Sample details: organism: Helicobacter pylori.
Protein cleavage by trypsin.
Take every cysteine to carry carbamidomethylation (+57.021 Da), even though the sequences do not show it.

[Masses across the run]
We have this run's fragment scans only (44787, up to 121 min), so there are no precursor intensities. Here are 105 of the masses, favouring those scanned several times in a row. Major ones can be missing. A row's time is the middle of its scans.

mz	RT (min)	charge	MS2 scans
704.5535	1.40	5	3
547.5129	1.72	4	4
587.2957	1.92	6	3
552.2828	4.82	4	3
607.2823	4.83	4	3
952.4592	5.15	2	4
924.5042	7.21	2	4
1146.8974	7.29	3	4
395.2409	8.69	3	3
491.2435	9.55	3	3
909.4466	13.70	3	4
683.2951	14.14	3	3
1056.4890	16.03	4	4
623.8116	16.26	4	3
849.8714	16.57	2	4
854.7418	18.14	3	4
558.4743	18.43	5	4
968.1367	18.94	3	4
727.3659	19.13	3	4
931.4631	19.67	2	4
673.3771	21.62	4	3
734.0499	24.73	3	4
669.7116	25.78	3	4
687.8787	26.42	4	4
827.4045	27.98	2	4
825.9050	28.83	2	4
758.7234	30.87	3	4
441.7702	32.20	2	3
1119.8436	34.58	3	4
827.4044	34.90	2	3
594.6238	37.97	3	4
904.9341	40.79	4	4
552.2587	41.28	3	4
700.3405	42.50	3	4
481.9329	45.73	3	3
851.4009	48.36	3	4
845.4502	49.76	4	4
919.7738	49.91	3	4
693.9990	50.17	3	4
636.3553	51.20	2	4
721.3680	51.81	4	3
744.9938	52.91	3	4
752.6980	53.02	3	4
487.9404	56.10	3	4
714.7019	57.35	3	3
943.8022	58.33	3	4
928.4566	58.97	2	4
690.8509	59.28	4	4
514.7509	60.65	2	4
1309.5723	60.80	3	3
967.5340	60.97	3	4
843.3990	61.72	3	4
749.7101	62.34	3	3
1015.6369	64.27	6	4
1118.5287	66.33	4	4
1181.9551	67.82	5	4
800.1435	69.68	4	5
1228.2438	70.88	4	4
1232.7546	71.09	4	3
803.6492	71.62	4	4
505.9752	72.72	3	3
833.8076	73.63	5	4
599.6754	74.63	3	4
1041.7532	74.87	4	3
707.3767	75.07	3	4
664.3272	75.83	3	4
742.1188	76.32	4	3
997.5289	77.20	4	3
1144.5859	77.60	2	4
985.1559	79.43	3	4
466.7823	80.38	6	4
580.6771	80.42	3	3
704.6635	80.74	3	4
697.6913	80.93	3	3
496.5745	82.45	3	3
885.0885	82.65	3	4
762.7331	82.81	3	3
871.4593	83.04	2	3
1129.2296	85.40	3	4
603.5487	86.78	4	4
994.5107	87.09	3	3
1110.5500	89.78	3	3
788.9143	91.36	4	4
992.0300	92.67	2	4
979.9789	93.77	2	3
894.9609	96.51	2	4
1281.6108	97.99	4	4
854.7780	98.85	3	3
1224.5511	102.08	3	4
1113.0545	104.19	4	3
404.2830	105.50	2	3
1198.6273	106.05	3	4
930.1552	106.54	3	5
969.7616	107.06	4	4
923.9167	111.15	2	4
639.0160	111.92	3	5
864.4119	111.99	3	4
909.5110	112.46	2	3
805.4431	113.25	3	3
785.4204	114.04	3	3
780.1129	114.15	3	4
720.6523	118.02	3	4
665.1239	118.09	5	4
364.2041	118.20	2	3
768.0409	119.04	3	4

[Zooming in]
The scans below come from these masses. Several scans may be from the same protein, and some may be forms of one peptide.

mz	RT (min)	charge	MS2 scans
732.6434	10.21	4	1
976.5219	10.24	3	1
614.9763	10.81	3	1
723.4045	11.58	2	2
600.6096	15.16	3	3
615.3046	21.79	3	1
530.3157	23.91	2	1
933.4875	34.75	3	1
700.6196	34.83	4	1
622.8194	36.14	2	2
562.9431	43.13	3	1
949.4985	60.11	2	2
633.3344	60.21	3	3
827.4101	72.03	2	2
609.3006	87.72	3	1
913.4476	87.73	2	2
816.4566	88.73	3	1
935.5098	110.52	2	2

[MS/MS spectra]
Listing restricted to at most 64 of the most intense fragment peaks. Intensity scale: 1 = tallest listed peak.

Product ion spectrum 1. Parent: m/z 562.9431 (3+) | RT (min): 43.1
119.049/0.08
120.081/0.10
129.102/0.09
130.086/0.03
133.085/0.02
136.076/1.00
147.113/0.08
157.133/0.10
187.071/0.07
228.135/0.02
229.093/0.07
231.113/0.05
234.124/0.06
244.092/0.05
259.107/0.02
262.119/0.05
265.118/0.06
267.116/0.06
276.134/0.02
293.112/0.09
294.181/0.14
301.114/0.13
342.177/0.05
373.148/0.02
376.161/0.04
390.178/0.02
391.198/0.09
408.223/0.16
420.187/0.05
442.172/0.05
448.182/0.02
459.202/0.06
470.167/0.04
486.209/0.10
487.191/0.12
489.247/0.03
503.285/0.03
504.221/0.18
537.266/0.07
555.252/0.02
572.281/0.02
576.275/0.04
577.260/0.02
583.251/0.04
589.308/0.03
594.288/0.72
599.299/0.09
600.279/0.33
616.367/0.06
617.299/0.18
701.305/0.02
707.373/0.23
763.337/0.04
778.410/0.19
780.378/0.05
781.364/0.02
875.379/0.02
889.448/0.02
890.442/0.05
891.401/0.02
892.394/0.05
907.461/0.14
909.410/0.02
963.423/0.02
Possible sequences:
#1 QFNNLYEALGENFK, very strong, 99%
Source protein: GSP synthase (Q5EDD8)
Peak annotations: 136.076 imm. Y; 594.288 y5; 600.279 b5-NH3; 707.373 y6; 778.410 y7; 504.221 b4; 617.299 b5; 408.223 y3; 907.461 y8; 294.181 y2; 301.114 int GEN; 487.191 b4-NH3; 486.209 b4-H2O; 120.081 imm. F; 391.198 y3-NH3; 599.299 b5-H2O; 293.112 int YE; 129.102 y1-H2O; 147.113 y1; 229.093 int NN; 187.071 int GE; 537.266 y4; 234.124 int FN-CO; 265.118 int YE-CO; 892.394 b7-NH3; 262.119 int FN; 342.177 int NNL; 244.092 int EN; 376.161 int FNN; 576.275 y5-H2O; 763.337 b6-NH3; 489.247 int FNNL; 589.308 a5; 130.086 y1-NH3; 276.134 b2; 889.448 y8-H2O; 577.260 y5-NH3; 373.148 b3-NH3; 259.107 b2-NH3; 448.182 int GENF; 390.178 b3; 909.410 b7; 891.401 b7-H2O; 963.423 b8-NH3; 228.135 int NL

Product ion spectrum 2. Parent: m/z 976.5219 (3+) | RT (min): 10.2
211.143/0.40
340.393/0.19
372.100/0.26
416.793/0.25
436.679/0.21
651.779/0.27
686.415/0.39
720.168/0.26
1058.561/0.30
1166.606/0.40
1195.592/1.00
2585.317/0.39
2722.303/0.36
Possible sequences:
#1 LLWDRYPNHPLLLETSYEPLSNKK selected as M+1, weak, 60%
Source protein: GSP synthase (Q5EDD8), if the peptide is right
Peak annotations: 1195.592 b9; 1166.606 y10; 211.143 int PL; 686.415 y6; 1058.561 b8

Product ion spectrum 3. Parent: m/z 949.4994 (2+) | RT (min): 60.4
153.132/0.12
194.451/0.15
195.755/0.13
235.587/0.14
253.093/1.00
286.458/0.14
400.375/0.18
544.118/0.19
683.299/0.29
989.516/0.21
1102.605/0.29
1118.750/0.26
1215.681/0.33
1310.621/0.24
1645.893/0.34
Possible sequences:
#1 HDTSLELLESEGISVLR, strong, 90%
Source protein: Hydroxyethylthiazole kinase (thiM, A0A1A9HAA6)
Peak annotations: 253.093 b2; 1645.893 y15; 1215.681 y11; 683.299 b6; 1102.605 y10; 989.516 y9

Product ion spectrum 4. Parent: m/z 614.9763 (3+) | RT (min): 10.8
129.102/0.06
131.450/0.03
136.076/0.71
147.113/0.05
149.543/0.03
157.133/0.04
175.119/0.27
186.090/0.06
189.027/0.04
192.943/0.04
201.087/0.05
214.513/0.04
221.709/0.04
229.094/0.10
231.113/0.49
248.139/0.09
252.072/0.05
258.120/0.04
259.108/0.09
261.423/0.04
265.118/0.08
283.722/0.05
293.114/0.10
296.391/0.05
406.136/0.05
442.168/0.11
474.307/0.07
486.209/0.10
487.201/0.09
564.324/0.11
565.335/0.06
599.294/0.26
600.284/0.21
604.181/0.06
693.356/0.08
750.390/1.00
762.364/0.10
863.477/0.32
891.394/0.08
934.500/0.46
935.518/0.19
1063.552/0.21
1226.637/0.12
Against scan 1, this peptide measures about 156.10 Da heavier. Shifted by that mass: scan 1's y3 to 564.324 (y4 here), y4 to 693.356 (y5 here), y5 to 750.390 (y6 here), y6 to 863.477 (y7 here), y7 to 934.500 (y8 here).
Possible sequences:
#1 QFNNLYEALGENFKR, very strong, 99%
Source protein: GSP synthase (Q5EDD8)
Peak annotations: 750.390 y6; 136.076 imm. Y; 934.500 y8; 863.477 y7; 175.119 y1; 599.294 b5-H2O; 1063.552 y9; 600.284 b5-NH3; 1226.637 y10; 564.324 y4; 762.364 b6-H2O; 293.114 int YE; 229.094 int NN; 486.209 b4-H2O; 259.108 b2-NH3; 248.139 a2; 487.201 b4-NH3; 265.118 int YE-CO; 693.356 y5; 891.394 b7-H2O; 201.087 int EA; 258.120 b2-H2O

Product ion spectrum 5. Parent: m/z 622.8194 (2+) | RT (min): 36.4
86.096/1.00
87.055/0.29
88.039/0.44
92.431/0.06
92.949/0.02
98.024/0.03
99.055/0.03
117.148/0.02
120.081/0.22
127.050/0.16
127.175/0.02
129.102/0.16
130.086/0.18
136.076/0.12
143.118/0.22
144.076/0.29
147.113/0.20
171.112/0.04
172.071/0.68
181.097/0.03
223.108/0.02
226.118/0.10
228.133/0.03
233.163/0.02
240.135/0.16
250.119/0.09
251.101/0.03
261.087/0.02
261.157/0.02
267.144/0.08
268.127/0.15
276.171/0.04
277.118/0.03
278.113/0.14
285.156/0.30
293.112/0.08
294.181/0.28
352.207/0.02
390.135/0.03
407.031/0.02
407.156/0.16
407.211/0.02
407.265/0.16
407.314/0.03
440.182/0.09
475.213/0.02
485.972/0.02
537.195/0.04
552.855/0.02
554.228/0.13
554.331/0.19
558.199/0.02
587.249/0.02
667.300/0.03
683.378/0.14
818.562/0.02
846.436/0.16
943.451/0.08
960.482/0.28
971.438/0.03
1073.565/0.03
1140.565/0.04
Possible sequences:
#1 NGLNYEFLFK, very strong, 99%
Source protein: GSP synthase (Q5EDD8)
Peak annotations: 86.096 imm. L/I; 172.071 b2; 285.156 b3; 87.055 a1; 144.076 a2; 960.482 y7; 294.181 y2; 143.118 int GL-CO; 120.081 imm. F; 147.113 y1; 554.331 y4; 130.086 y1-NH3; 846.436 y6; 407.265 y3; 129.102 y1-H2O; 407.156 int NYE; 268.127 b3-NH3; 278.113 int NY; 683.378 y5; 554.228 int NYEF; 136.076 imm. Y; 440.182 int YEF; 250.119 int NY-CO; 293.112 int YE; 267.144 b3-H2O; 943.451 y7-NH3; 276.171 y2-H2O; 171.112 int GL; 228.133 int LN; 277.118 int EF; 1073.565 y8; 261.157 int FL; 233.163 int FL-CO

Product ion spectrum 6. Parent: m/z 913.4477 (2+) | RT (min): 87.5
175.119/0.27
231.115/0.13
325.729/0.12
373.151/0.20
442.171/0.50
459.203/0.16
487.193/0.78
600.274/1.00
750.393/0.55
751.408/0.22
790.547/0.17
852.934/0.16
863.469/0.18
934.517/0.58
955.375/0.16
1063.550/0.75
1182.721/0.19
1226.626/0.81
Against scan 4, this peptide measures about 17.03 Da lighter. The peaks in common include scan 4's y1, y6, y7, y8, y9 and y10.
Possible sequences:
#1 [Gln->pyro-Glu]-QFNNLYEALGENFKR, very strong, 99%
Source protein: GSP synthase (Q5EDD8)
Peak annotations: 600.274 b5; 1226.626 y10; 487.193 b4; 1063.550 y9; 934.517 y8; 750.393 y6; 175.119 y1; 373.151 b3; 863.469 y7; 231.115 a2

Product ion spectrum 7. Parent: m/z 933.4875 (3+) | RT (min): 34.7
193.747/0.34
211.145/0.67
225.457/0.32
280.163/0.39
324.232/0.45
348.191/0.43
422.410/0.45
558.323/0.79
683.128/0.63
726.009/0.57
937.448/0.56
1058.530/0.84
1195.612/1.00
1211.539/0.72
Possible sequences:
#1 LLWDRYPNHPLLLETSYEPLSNK, weak, 60%
Source protein: GSP synthase (Q5EDD8), if the peptide is right
Peak annotations: 1195.612 b9; 1058.530 b8; 558.323 y5; 211.145 int PL; 937.448 y8; 348.191 y3

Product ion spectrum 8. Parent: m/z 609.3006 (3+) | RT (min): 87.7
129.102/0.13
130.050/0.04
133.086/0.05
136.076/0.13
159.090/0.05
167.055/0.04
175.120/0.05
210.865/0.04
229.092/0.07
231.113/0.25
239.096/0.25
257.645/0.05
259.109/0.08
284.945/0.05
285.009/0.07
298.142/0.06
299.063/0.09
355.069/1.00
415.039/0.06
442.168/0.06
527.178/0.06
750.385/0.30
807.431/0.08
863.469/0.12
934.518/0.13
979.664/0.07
The same neutral mass as scan 6, at another charge and at about the same time. Shared peaks include that scan's y1, y6, y7 and y8.
Possible sequences:
#1 [Gln->pyro-Glu]-QFNNLYEALGENFKR, strong, 90%
Source protein: GSP synthase (Q5EDD8)
Peak annotations: 750.385 y6; 231.113 a2; 934.518 y8; 136.076 imm. Y; 863.469 y7; 259.109 b2; 175.120 y1

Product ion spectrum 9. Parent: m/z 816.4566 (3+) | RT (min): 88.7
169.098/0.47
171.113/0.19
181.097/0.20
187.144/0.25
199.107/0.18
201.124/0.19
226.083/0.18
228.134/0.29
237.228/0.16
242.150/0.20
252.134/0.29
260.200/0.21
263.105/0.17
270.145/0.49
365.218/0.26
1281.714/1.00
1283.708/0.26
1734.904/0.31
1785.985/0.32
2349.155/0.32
Possible sequences: not identified

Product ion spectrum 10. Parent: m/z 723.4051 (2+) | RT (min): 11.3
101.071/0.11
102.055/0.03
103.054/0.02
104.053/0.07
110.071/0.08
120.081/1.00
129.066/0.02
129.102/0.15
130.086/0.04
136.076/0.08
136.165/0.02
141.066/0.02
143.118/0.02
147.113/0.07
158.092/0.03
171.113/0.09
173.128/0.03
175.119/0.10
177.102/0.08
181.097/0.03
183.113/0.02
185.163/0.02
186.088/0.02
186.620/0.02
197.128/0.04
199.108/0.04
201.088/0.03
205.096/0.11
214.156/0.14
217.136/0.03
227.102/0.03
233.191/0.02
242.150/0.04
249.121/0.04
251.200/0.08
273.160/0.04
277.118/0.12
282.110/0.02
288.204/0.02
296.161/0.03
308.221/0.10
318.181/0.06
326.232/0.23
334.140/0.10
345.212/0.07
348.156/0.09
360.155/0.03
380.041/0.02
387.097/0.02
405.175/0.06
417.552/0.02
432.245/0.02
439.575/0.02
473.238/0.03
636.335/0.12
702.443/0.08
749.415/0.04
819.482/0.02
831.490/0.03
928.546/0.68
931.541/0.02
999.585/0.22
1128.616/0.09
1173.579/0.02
Possible sequences:
#1 LGFEAPESTLILR, very strong, 99%
Source protein: Translational regulator CsrA (csrA, O25983)
Peak annotations: 120.081 imm. F; 928.546 y8; 999.585 y9; 277.118 int FE; 205.096 int GF; 334.140 int GFE; 175.119 y1; 1128.616 y10; 171.113 b2; 348.156 int FEA; 177.102 int GF-CO; 702.443 y6; 318.181 b3; 405.175 int GFEA; 199.108 int PE-CO; 249.121 int FE-CO; 158.092 y1-NH3; 102.055 imm. E; 227.102 int PE; 201.088 int EA; 831.490 y7; 143.118 a2; 288.204 y2

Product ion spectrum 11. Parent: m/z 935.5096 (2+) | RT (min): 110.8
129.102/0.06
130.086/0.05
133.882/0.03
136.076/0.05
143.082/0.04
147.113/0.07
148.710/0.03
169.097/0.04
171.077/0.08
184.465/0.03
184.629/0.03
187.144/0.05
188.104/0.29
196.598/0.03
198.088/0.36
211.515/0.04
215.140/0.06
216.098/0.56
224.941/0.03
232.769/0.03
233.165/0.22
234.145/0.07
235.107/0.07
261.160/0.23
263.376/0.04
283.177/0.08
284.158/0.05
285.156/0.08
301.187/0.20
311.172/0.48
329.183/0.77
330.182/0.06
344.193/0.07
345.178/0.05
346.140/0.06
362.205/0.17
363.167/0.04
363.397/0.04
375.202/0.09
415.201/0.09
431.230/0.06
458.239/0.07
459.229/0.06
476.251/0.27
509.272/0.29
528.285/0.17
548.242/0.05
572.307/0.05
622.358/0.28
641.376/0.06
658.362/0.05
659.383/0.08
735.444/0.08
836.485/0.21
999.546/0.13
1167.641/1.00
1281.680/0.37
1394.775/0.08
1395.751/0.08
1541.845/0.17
Possible sequences:
#1 NTIFLNPAYTILFQSK, very strong, 99%
Source protein: GSP synthase (Q5EDD8)
Peak annotations: 1167.641 y10; 329.183 b3; 216.098 b2; 311.172 b3-H2O; 1281.680 y11; 198.088 b2-H2O; 509.272 y4; 188.104 a2; 622.358 y5; 476.251 b4; 261.160 int IF; 233.165 int IF-CO; 836.485 y7; 301.187 a3; 1541.845 y13; 362.205 y3; 999.546 y8; 375.202 int FLN; 1394.775 y12; 735.444 y6; 458.239 b4-H2O; 344.193 y3-H2O; 234.145 y2; 147.113 y1; 235.107 int AY; 129.102 y1-H2O; 215.140 int TI; 459.229 b4-NH3; 345.178 y3-NH3; 136.076 imm. Y; 187.144 int TI-CO; 572.307 b5-NH3; 130.086 y1-NH3; 363.167 int FQS; 169.097 int PA

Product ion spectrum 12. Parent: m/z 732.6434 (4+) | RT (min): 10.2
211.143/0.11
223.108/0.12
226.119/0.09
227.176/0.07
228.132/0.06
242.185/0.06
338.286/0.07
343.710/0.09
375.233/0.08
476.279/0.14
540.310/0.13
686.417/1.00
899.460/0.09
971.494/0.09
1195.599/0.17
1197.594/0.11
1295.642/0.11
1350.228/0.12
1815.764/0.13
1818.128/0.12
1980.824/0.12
Possible sequences:
#1 LLWDRYPNHPLLLETSYEPLSNKK selected as M+1, weak, 60%
Source protein: GSP synthase (Q5EDD8), if the peptide is right
Peak annotations: 686.417 y6; 1195.599 b9; 476.279 y4; 540.310 int PLSNK; 211.143 int PL; 1295.642 y11; 343.710 y6^2+; 227.176 b2

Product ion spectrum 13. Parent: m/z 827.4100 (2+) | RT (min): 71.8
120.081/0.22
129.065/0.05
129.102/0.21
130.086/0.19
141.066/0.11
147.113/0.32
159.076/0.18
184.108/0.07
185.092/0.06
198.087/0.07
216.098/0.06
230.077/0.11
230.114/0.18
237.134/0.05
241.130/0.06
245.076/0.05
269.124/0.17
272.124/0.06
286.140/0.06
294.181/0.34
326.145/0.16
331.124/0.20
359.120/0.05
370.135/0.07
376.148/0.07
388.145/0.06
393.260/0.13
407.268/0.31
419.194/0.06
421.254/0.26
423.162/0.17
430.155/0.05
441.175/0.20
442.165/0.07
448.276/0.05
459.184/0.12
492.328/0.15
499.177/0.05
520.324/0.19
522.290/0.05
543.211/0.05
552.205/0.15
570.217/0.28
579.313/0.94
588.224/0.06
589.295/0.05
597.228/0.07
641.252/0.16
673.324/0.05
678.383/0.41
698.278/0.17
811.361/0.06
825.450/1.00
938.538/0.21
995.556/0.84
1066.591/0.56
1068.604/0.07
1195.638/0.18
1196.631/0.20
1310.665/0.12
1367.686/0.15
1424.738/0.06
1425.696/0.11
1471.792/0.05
Possible sequences:
#1 AGTGGDEAGIFVGDLFK, very strong, 99%
Source protein: Peptide chain release factor 1 (prfA, P55998)
Peak annotations: 825.450 y7; 579.313 y5; 995.556 y9; 1066.591 y10; 678.383 y6; 294.181 y2; 147.113 y1; 407.268 y3; 570.217 b7-H2O; 120.081 imm. F; 129.102 y1-H2O; 938.538 y8; 441.175 b6-H2O; 331.124 int TGGD; 1196.631 y11 isotope; 130.086 y1-NH3; 159.076 int GT; 1195.638 y11; 230.114 b3; 269.124 b4-H2O; 698.278 b9-H2O; 326.145 b5-H2O; 641.252 b8-H2O; 1367.686 y13; 459.184 b6; 1310.665 y12; 230.077 int GGD; 141.066 int GT-H2O; 198.087 int GTG-H2O; 216.098 int GTG; 588.224 b7; 419.194 int FVGD; 272.124 int VGD; 811.361 b10-H2O; 286.140 int GDL; 245.076 int DE; 522.290 y4; 359.120 int GGDE; 129.065 b2

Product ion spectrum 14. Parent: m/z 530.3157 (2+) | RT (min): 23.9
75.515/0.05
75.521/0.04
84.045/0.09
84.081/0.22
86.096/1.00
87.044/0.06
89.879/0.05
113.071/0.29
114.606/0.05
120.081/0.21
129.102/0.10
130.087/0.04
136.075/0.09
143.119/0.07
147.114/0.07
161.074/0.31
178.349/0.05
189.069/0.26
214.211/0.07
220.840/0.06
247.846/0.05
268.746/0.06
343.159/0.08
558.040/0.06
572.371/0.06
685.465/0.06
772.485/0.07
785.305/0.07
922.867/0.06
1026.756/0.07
Possible sequences:
#1 GMVSILQALK, very strong, 99%
Source protein: Flagellar P-ring protein (flgI, O25028)
Peak annotations: 86.096 imm. L/I; 161.074 a2; 189.069 b2; 84.081 imm. K-NH3; 129.102 y1-H2O; 84.045 imm. Q-NH3; 147.114 y1; 772.485 y7; 572.371 y5; 685.465 y6; 130.087 y1-NH3

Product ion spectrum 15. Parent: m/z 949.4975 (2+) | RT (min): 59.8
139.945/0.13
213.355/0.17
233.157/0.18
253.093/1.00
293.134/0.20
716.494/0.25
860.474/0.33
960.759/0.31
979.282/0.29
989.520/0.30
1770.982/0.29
Possible sequences:
#1 HDTSLELLESEGISVLR, weak, 60%
Source protein: Hydroxyethylthiazole kinase (thiM, A0A1A9HAA6), if the peptide is right
Peak annotations: 253.093 b2; 860.474 y8; 989.520 y9

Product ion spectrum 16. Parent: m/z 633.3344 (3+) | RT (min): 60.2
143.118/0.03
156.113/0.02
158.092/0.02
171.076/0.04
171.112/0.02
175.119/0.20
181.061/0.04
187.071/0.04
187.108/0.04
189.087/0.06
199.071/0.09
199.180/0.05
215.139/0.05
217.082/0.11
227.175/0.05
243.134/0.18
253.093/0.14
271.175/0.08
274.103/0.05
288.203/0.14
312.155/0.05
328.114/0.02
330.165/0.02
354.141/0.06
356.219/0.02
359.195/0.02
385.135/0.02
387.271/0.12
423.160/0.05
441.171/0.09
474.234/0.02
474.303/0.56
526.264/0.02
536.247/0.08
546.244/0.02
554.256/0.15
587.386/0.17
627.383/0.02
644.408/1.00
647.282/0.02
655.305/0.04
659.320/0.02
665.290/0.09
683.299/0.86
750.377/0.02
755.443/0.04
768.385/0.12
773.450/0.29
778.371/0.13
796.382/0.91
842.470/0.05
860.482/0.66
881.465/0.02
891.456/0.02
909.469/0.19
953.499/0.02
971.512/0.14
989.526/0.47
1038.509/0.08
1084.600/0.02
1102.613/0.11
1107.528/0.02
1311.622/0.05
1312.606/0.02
Same neutral mass as scan 3, in a different charge state and at about the same time. Recurring here: scan 3's b2, b6, y9 and y10.
Possible sequences:
#1 HDTSLELLESEGISVLR, very strong, 99%
Source protein: Hydroxyethylthiazole kinase (thiM, A0A1A9HAA6)
Peak annotations: 644.408 y6; 796.382 b7; 683.299 b6; 860.482 y8; 474.303 y4; 989.526 y9; 773.450 y7; 175.119 y1; 909.469 b8; 243.134 int LE; 587.386 y5; 554.256 b5; 971.512 y9-H2O; 253.093 b2; 288.203 y2; 778.371 b7-H2O; 387.271 y3; 768.385 a7; 1102.613 y10; 217.082 int DT; 199.071 int DT-H2O; 441.171 b4; 665.290 b6-H2O; 271.175 y2-NH3; 1038.509 b9; 536.247 b5-H2O; 189.087 int TS; 354.141 b3; 842.470 y8-H2O; 215.139 int LE-CO; 274.103 int SEG; 312.155 int SLE-H2O; 199.180 int LL-CO; 423.160 b4-H2O; 227.175 int LL; 655.305 a6; 755.443 y7-H2O; 187.108 int SV; 187.071 int EG; 171.076 int TS-H2O; 143.118 int GI-CO; 330.165 int SLE; 526.264 a5; 356.219 int LEL; 627.383 y6-NH3; 891.456 b8-H2O; 158.092 y1-NH3; 1107.528 b10-H2O; 1084.600 y10-H2O; 171.112 int GI

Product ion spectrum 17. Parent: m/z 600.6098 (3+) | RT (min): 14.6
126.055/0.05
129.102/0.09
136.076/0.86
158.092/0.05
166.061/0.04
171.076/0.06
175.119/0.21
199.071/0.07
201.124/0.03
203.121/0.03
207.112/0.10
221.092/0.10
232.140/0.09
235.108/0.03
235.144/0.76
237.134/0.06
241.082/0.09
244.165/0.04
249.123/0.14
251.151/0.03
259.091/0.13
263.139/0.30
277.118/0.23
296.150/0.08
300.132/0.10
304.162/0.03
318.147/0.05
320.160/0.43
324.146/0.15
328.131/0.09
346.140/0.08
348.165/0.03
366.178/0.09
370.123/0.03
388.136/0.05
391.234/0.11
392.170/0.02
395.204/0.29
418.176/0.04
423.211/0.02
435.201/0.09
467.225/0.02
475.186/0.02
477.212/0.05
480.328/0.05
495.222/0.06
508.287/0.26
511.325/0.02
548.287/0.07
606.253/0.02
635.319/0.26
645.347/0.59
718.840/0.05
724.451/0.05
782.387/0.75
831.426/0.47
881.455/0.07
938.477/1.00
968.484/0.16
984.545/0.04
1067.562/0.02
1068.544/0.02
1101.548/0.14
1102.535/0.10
Possible sequences:
#1 [Gln->pyro-Glu]-QSFEEEVHWHIYGR, very strong, 99%
Source protein: GSP synthase (Q5EDD8)
Peak annotations: 136.076 imm. Y; 645.347 y5; 831.426 y6; 395.204 y3; 508.287 y4; 175.119 y1; 968.484 y7; 232.140 y2; 366.178 int EVH; 328.131 b3-H2O; 346.140 b3; 199.071 b2; 171.076 a2; 495.222 int EEVH; 718.840 y11-H2O^2+; 318.147 a3; 388.136 int EEE; 158.092 y1-NH3; 348.165 int EVH-H2O; 370.123 int EEE-H2O; 475.186 b4; 423.211 int VHW; 1067.562 y8
Probably mixed in: VYGVFSIMER [z=2] - 263.139 b2; 304.162 y2; 320.160 b3; 435.201 y3; 548.287 y4; 635.319 y5; 782.387 y6; 881.455 y7; 938.477 y8; 1101.548 y9

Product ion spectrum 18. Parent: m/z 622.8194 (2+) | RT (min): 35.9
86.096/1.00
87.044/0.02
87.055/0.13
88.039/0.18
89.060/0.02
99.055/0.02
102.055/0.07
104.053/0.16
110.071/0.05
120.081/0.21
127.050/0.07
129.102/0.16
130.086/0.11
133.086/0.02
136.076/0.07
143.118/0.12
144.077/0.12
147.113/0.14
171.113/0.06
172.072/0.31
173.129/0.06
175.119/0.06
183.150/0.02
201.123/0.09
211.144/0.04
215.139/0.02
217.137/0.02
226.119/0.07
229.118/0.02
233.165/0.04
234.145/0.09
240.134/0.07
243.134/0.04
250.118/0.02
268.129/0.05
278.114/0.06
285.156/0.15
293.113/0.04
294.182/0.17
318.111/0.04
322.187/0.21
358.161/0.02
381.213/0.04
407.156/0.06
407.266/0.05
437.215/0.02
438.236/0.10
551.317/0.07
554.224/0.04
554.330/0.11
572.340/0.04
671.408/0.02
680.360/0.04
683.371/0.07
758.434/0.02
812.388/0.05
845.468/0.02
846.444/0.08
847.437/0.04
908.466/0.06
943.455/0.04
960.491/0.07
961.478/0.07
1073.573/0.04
Same precursor as scan 5. The peaks in common include that scan's y1, y2, y3, y4, y5, y6, y7 and y8.
Possible sequences:
#1 NGLNYEFLFK, very strong, 99%
Source protein: GSP synthase (Q5EDD8)
Peak annotations: 86.096 imm. L/I; 172.072 b2; 120.081 imm. F; 294.182 y2; 129.102 y1-H2O; 285.156 b3; 147.113 y1; 87.055 a1; 143.118 int GL-CO; 144.077 a2; 554.330 y4; 130.086 y1-NH3; 846.444 y6; 960.491 y7; 683.371 y5; 136.076 imm. Y; 102.055 imm. E; 278.114 int NY; 407.156 int NYE; 171.113 int GL; 407.266 y3; 268.129 b3-NH3; 554.224 int NYEF; 1073.573 y8; 943.455 y7-NH3; 293.113 int YE; 250.118 int NY-CO
Probably mixed in: KGVSLSVSSLDLEIGFSK [z=3] - 234.145 y2; 381.213 y3; 438.236 y4; 551.317 y5; 572.340 b6; 671.408 b7; 680.360 y6; 845.468 b9

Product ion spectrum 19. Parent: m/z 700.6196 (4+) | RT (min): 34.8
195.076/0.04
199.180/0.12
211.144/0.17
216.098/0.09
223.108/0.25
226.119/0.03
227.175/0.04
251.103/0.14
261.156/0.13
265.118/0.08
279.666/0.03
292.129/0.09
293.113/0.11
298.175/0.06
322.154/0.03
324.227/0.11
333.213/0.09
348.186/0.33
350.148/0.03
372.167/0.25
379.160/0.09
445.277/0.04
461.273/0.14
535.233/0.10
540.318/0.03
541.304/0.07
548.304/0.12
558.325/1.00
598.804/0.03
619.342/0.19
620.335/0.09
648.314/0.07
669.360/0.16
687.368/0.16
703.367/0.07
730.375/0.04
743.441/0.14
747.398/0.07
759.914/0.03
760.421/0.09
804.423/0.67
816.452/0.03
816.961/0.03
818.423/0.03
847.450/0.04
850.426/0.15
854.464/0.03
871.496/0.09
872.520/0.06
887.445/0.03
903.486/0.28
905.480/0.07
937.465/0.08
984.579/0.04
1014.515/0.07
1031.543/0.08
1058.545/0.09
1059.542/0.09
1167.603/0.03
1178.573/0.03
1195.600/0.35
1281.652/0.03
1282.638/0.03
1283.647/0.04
Possible sequences:
#1 LLWDRYPNHPLLLETSYEPLSNK selected as M+1, very strong, 99%
Source protein: GSP synthase (Q5EDD8)
Peak annotations: 558.325 y5; 1195.600 b9; 348.186 y3; 223.108 int SY-CO; 211.144 int PL; 687.368 y6; 669.360 y6-H2O; 850.426 y7; 461.273 y4; 251.103 int SY; 261.156 y2; 199.180 a2; 293.113 int YE; 324.227 int PLL; 1059.542 b8 isotope; 1058.545 b8; 760.421 b12^2+ isotope; 265.118 int YE-CO; 937.465 y8; 703.367 b11^2+; 541.304 y5-NH3; 298.175 int PLS; 227.175 b2; 847.450 b6; 1178.573 b9-NH3; 759.914 b12^2+; 816.961 b13^2+ isotope; 1167.603 a9; 279.666 y5^2+; 540.318 y5-H2O; 816.452 b13^2+

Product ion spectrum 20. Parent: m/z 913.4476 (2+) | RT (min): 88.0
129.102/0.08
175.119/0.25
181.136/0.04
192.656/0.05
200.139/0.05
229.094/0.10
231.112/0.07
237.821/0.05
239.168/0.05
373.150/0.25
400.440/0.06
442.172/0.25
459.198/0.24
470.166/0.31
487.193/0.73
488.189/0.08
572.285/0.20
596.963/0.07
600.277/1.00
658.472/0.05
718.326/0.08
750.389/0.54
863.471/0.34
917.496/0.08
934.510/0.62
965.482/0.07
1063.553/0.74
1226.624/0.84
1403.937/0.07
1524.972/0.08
The same precursor as scan 6. The peaks in common include scan 6's b4, b5, y1, y6, y7, y8, y9 and y10.
Possible sequences:
#1 [Gln->pyro-Glu]-QFNNLYEALGENFKR, very strong, 99%
Source protein: GSP synthase (Q5EDD8)
Peak annotations: 600.277 b5; 1226.624 y10; 1063.553 y9; 487.193 b4; 934.510 y8; 750.389 y6; 863.471 y7; 470.166 b4-NH3; 175.119 y1; 373.150 b3; 459.198 a4; 572.285 a5; 229.094 int NN; 231.112 a2

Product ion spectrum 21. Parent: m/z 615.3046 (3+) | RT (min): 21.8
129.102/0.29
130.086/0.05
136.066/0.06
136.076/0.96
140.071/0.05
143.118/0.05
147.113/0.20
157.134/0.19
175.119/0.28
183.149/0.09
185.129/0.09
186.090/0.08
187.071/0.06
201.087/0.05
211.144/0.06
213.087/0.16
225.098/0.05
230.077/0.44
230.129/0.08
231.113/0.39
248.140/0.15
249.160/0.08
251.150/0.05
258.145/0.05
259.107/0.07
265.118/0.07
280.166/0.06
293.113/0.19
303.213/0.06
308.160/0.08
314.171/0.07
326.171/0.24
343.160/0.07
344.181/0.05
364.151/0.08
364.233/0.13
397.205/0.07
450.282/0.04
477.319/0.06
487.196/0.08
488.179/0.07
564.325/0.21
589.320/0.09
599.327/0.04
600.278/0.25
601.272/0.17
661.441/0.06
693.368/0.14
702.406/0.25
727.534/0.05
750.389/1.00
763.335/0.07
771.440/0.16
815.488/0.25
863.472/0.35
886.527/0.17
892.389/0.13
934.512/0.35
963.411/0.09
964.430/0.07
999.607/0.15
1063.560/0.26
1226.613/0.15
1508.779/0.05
Compared with scan 4, the neutral mass is about 0.98 Da heavier. The peaks in common include scan 4's y1, y4, y5, y6, y7, y8, y9 and y10.
Possible sequences:
#1 QFN[Deamidated]NLYEALGENFKR, weak, 50%
#2 QFNN[Deamidated]LYEALGENFKR, very weak, 25%
#3 Q[Deamidated]FNNLYEALGENFKR, very weak, 10%
Source protein: GSP synthase (Q5EDD8)
Peak annotations, taking the likeliest candidate: 750.389 y6; 136.076 imm. Y; 230.077 int N[Deamidated]N; 934.512 y8; 863.472 y7; 175.119 y1; 1063.560 y9; 600.278 b5-H2O; 564.325 y4; 293.113 int YE; 157.134 int AL-CO; 1226.613 y10; 248.140 a2; 693.368 y5; 892.389 b7-H2O; 185.129 int AL; 963.411 b8-H2O; 364.151 int YEA; 487.196 b4-H2O; 265.118 int YE-CO; 343.160 int N[Deamidated]NL; 488.179 b4-NH3; 763.335 b6-H2O; 314.171 int EAL; 259.107 b2-NH3; 303.213 y2; 187.071 int GE; 201.087 int EA; 450.282 y3

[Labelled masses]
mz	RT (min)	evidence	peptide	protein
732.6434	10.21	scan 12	LLWDRYPNHPLLLETSYEPLSNKK selected as M+1 (uncertain)	GSP synthase (Q5EDD8), if the peptide is right
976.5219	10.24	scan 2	LLWDRYPNHPLLLETSYEPLSNKK selected as M+1 (uncertain)	GSP synthase (Q5EDD8), if the peptide is right
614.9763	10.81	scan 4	QFNNLYEALGENFKR	GSP synthase (Q5EDD8)
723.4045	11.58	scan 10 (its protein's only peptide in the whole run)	LGFEAPESTLILR	csrA (rests on one peptide)
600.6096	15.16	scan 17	[Gln->pyro-Glu]-QSFEEEVHWHIYGR	GSP synthase (Q5EDD8)
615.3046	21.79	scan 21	QFN[Deamidated]NLYEALGENFKR (uncertain)	GSP synthase (Q5EDD8)
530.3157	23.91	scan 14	GMVSILQALK	flgI
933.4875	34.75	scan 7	LLWDRYPNHPLLLETSYEPLSNK (uncertain)	GSP synthase (Q5EDD8), if the peptide is right
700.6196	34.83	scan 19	LLWDRYPNHPLLLETSYEPLSNK selected as M+1	GSP synthase (Q5EDD8)
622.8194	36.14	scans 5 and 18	NGLNYEFLFK	GSP synthase (Q5EDD8)
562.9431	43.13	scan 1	QFNNLYEALGENFK	GSP synthase (Q5EDD8)
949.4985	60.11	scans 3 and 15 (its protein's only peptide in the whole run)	HDTSLELLESEGISVLR	thiM (rests on one peptide)
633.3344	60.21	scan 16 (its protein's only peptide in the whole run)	HDTSLELLESEGISVLR	thiM (rests on one peptide)
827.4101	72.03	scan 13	AGTGGDEAGIFVGDLFK	prfA
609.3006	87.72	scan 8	[Gln->pyro-Glu]-QFNNLYEALGENFKR	GSP synthase (Q5EDD8)
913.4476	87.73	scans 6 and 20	[Gln->pyro-Glu]-QFNNLYEALGENFKR	GSP synthase (Q5EDD8)
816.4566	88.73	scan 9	not assigned	-
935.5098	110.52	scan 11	NTIFLNPAYTILFQSK	GSP synthase (Q5EDD8)

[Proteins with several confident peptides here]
- Scans 1, 4, 5, 6, 8, 11, 17, 18, 19, 20 and 21: 6 peptides of GSP synthase (Q5EDD8). These scans cover residues 85-98, 144-158, 226-235, 261-276 and 281-303 of its 390 residues. Scans 2, 7 and 12 may belong here too.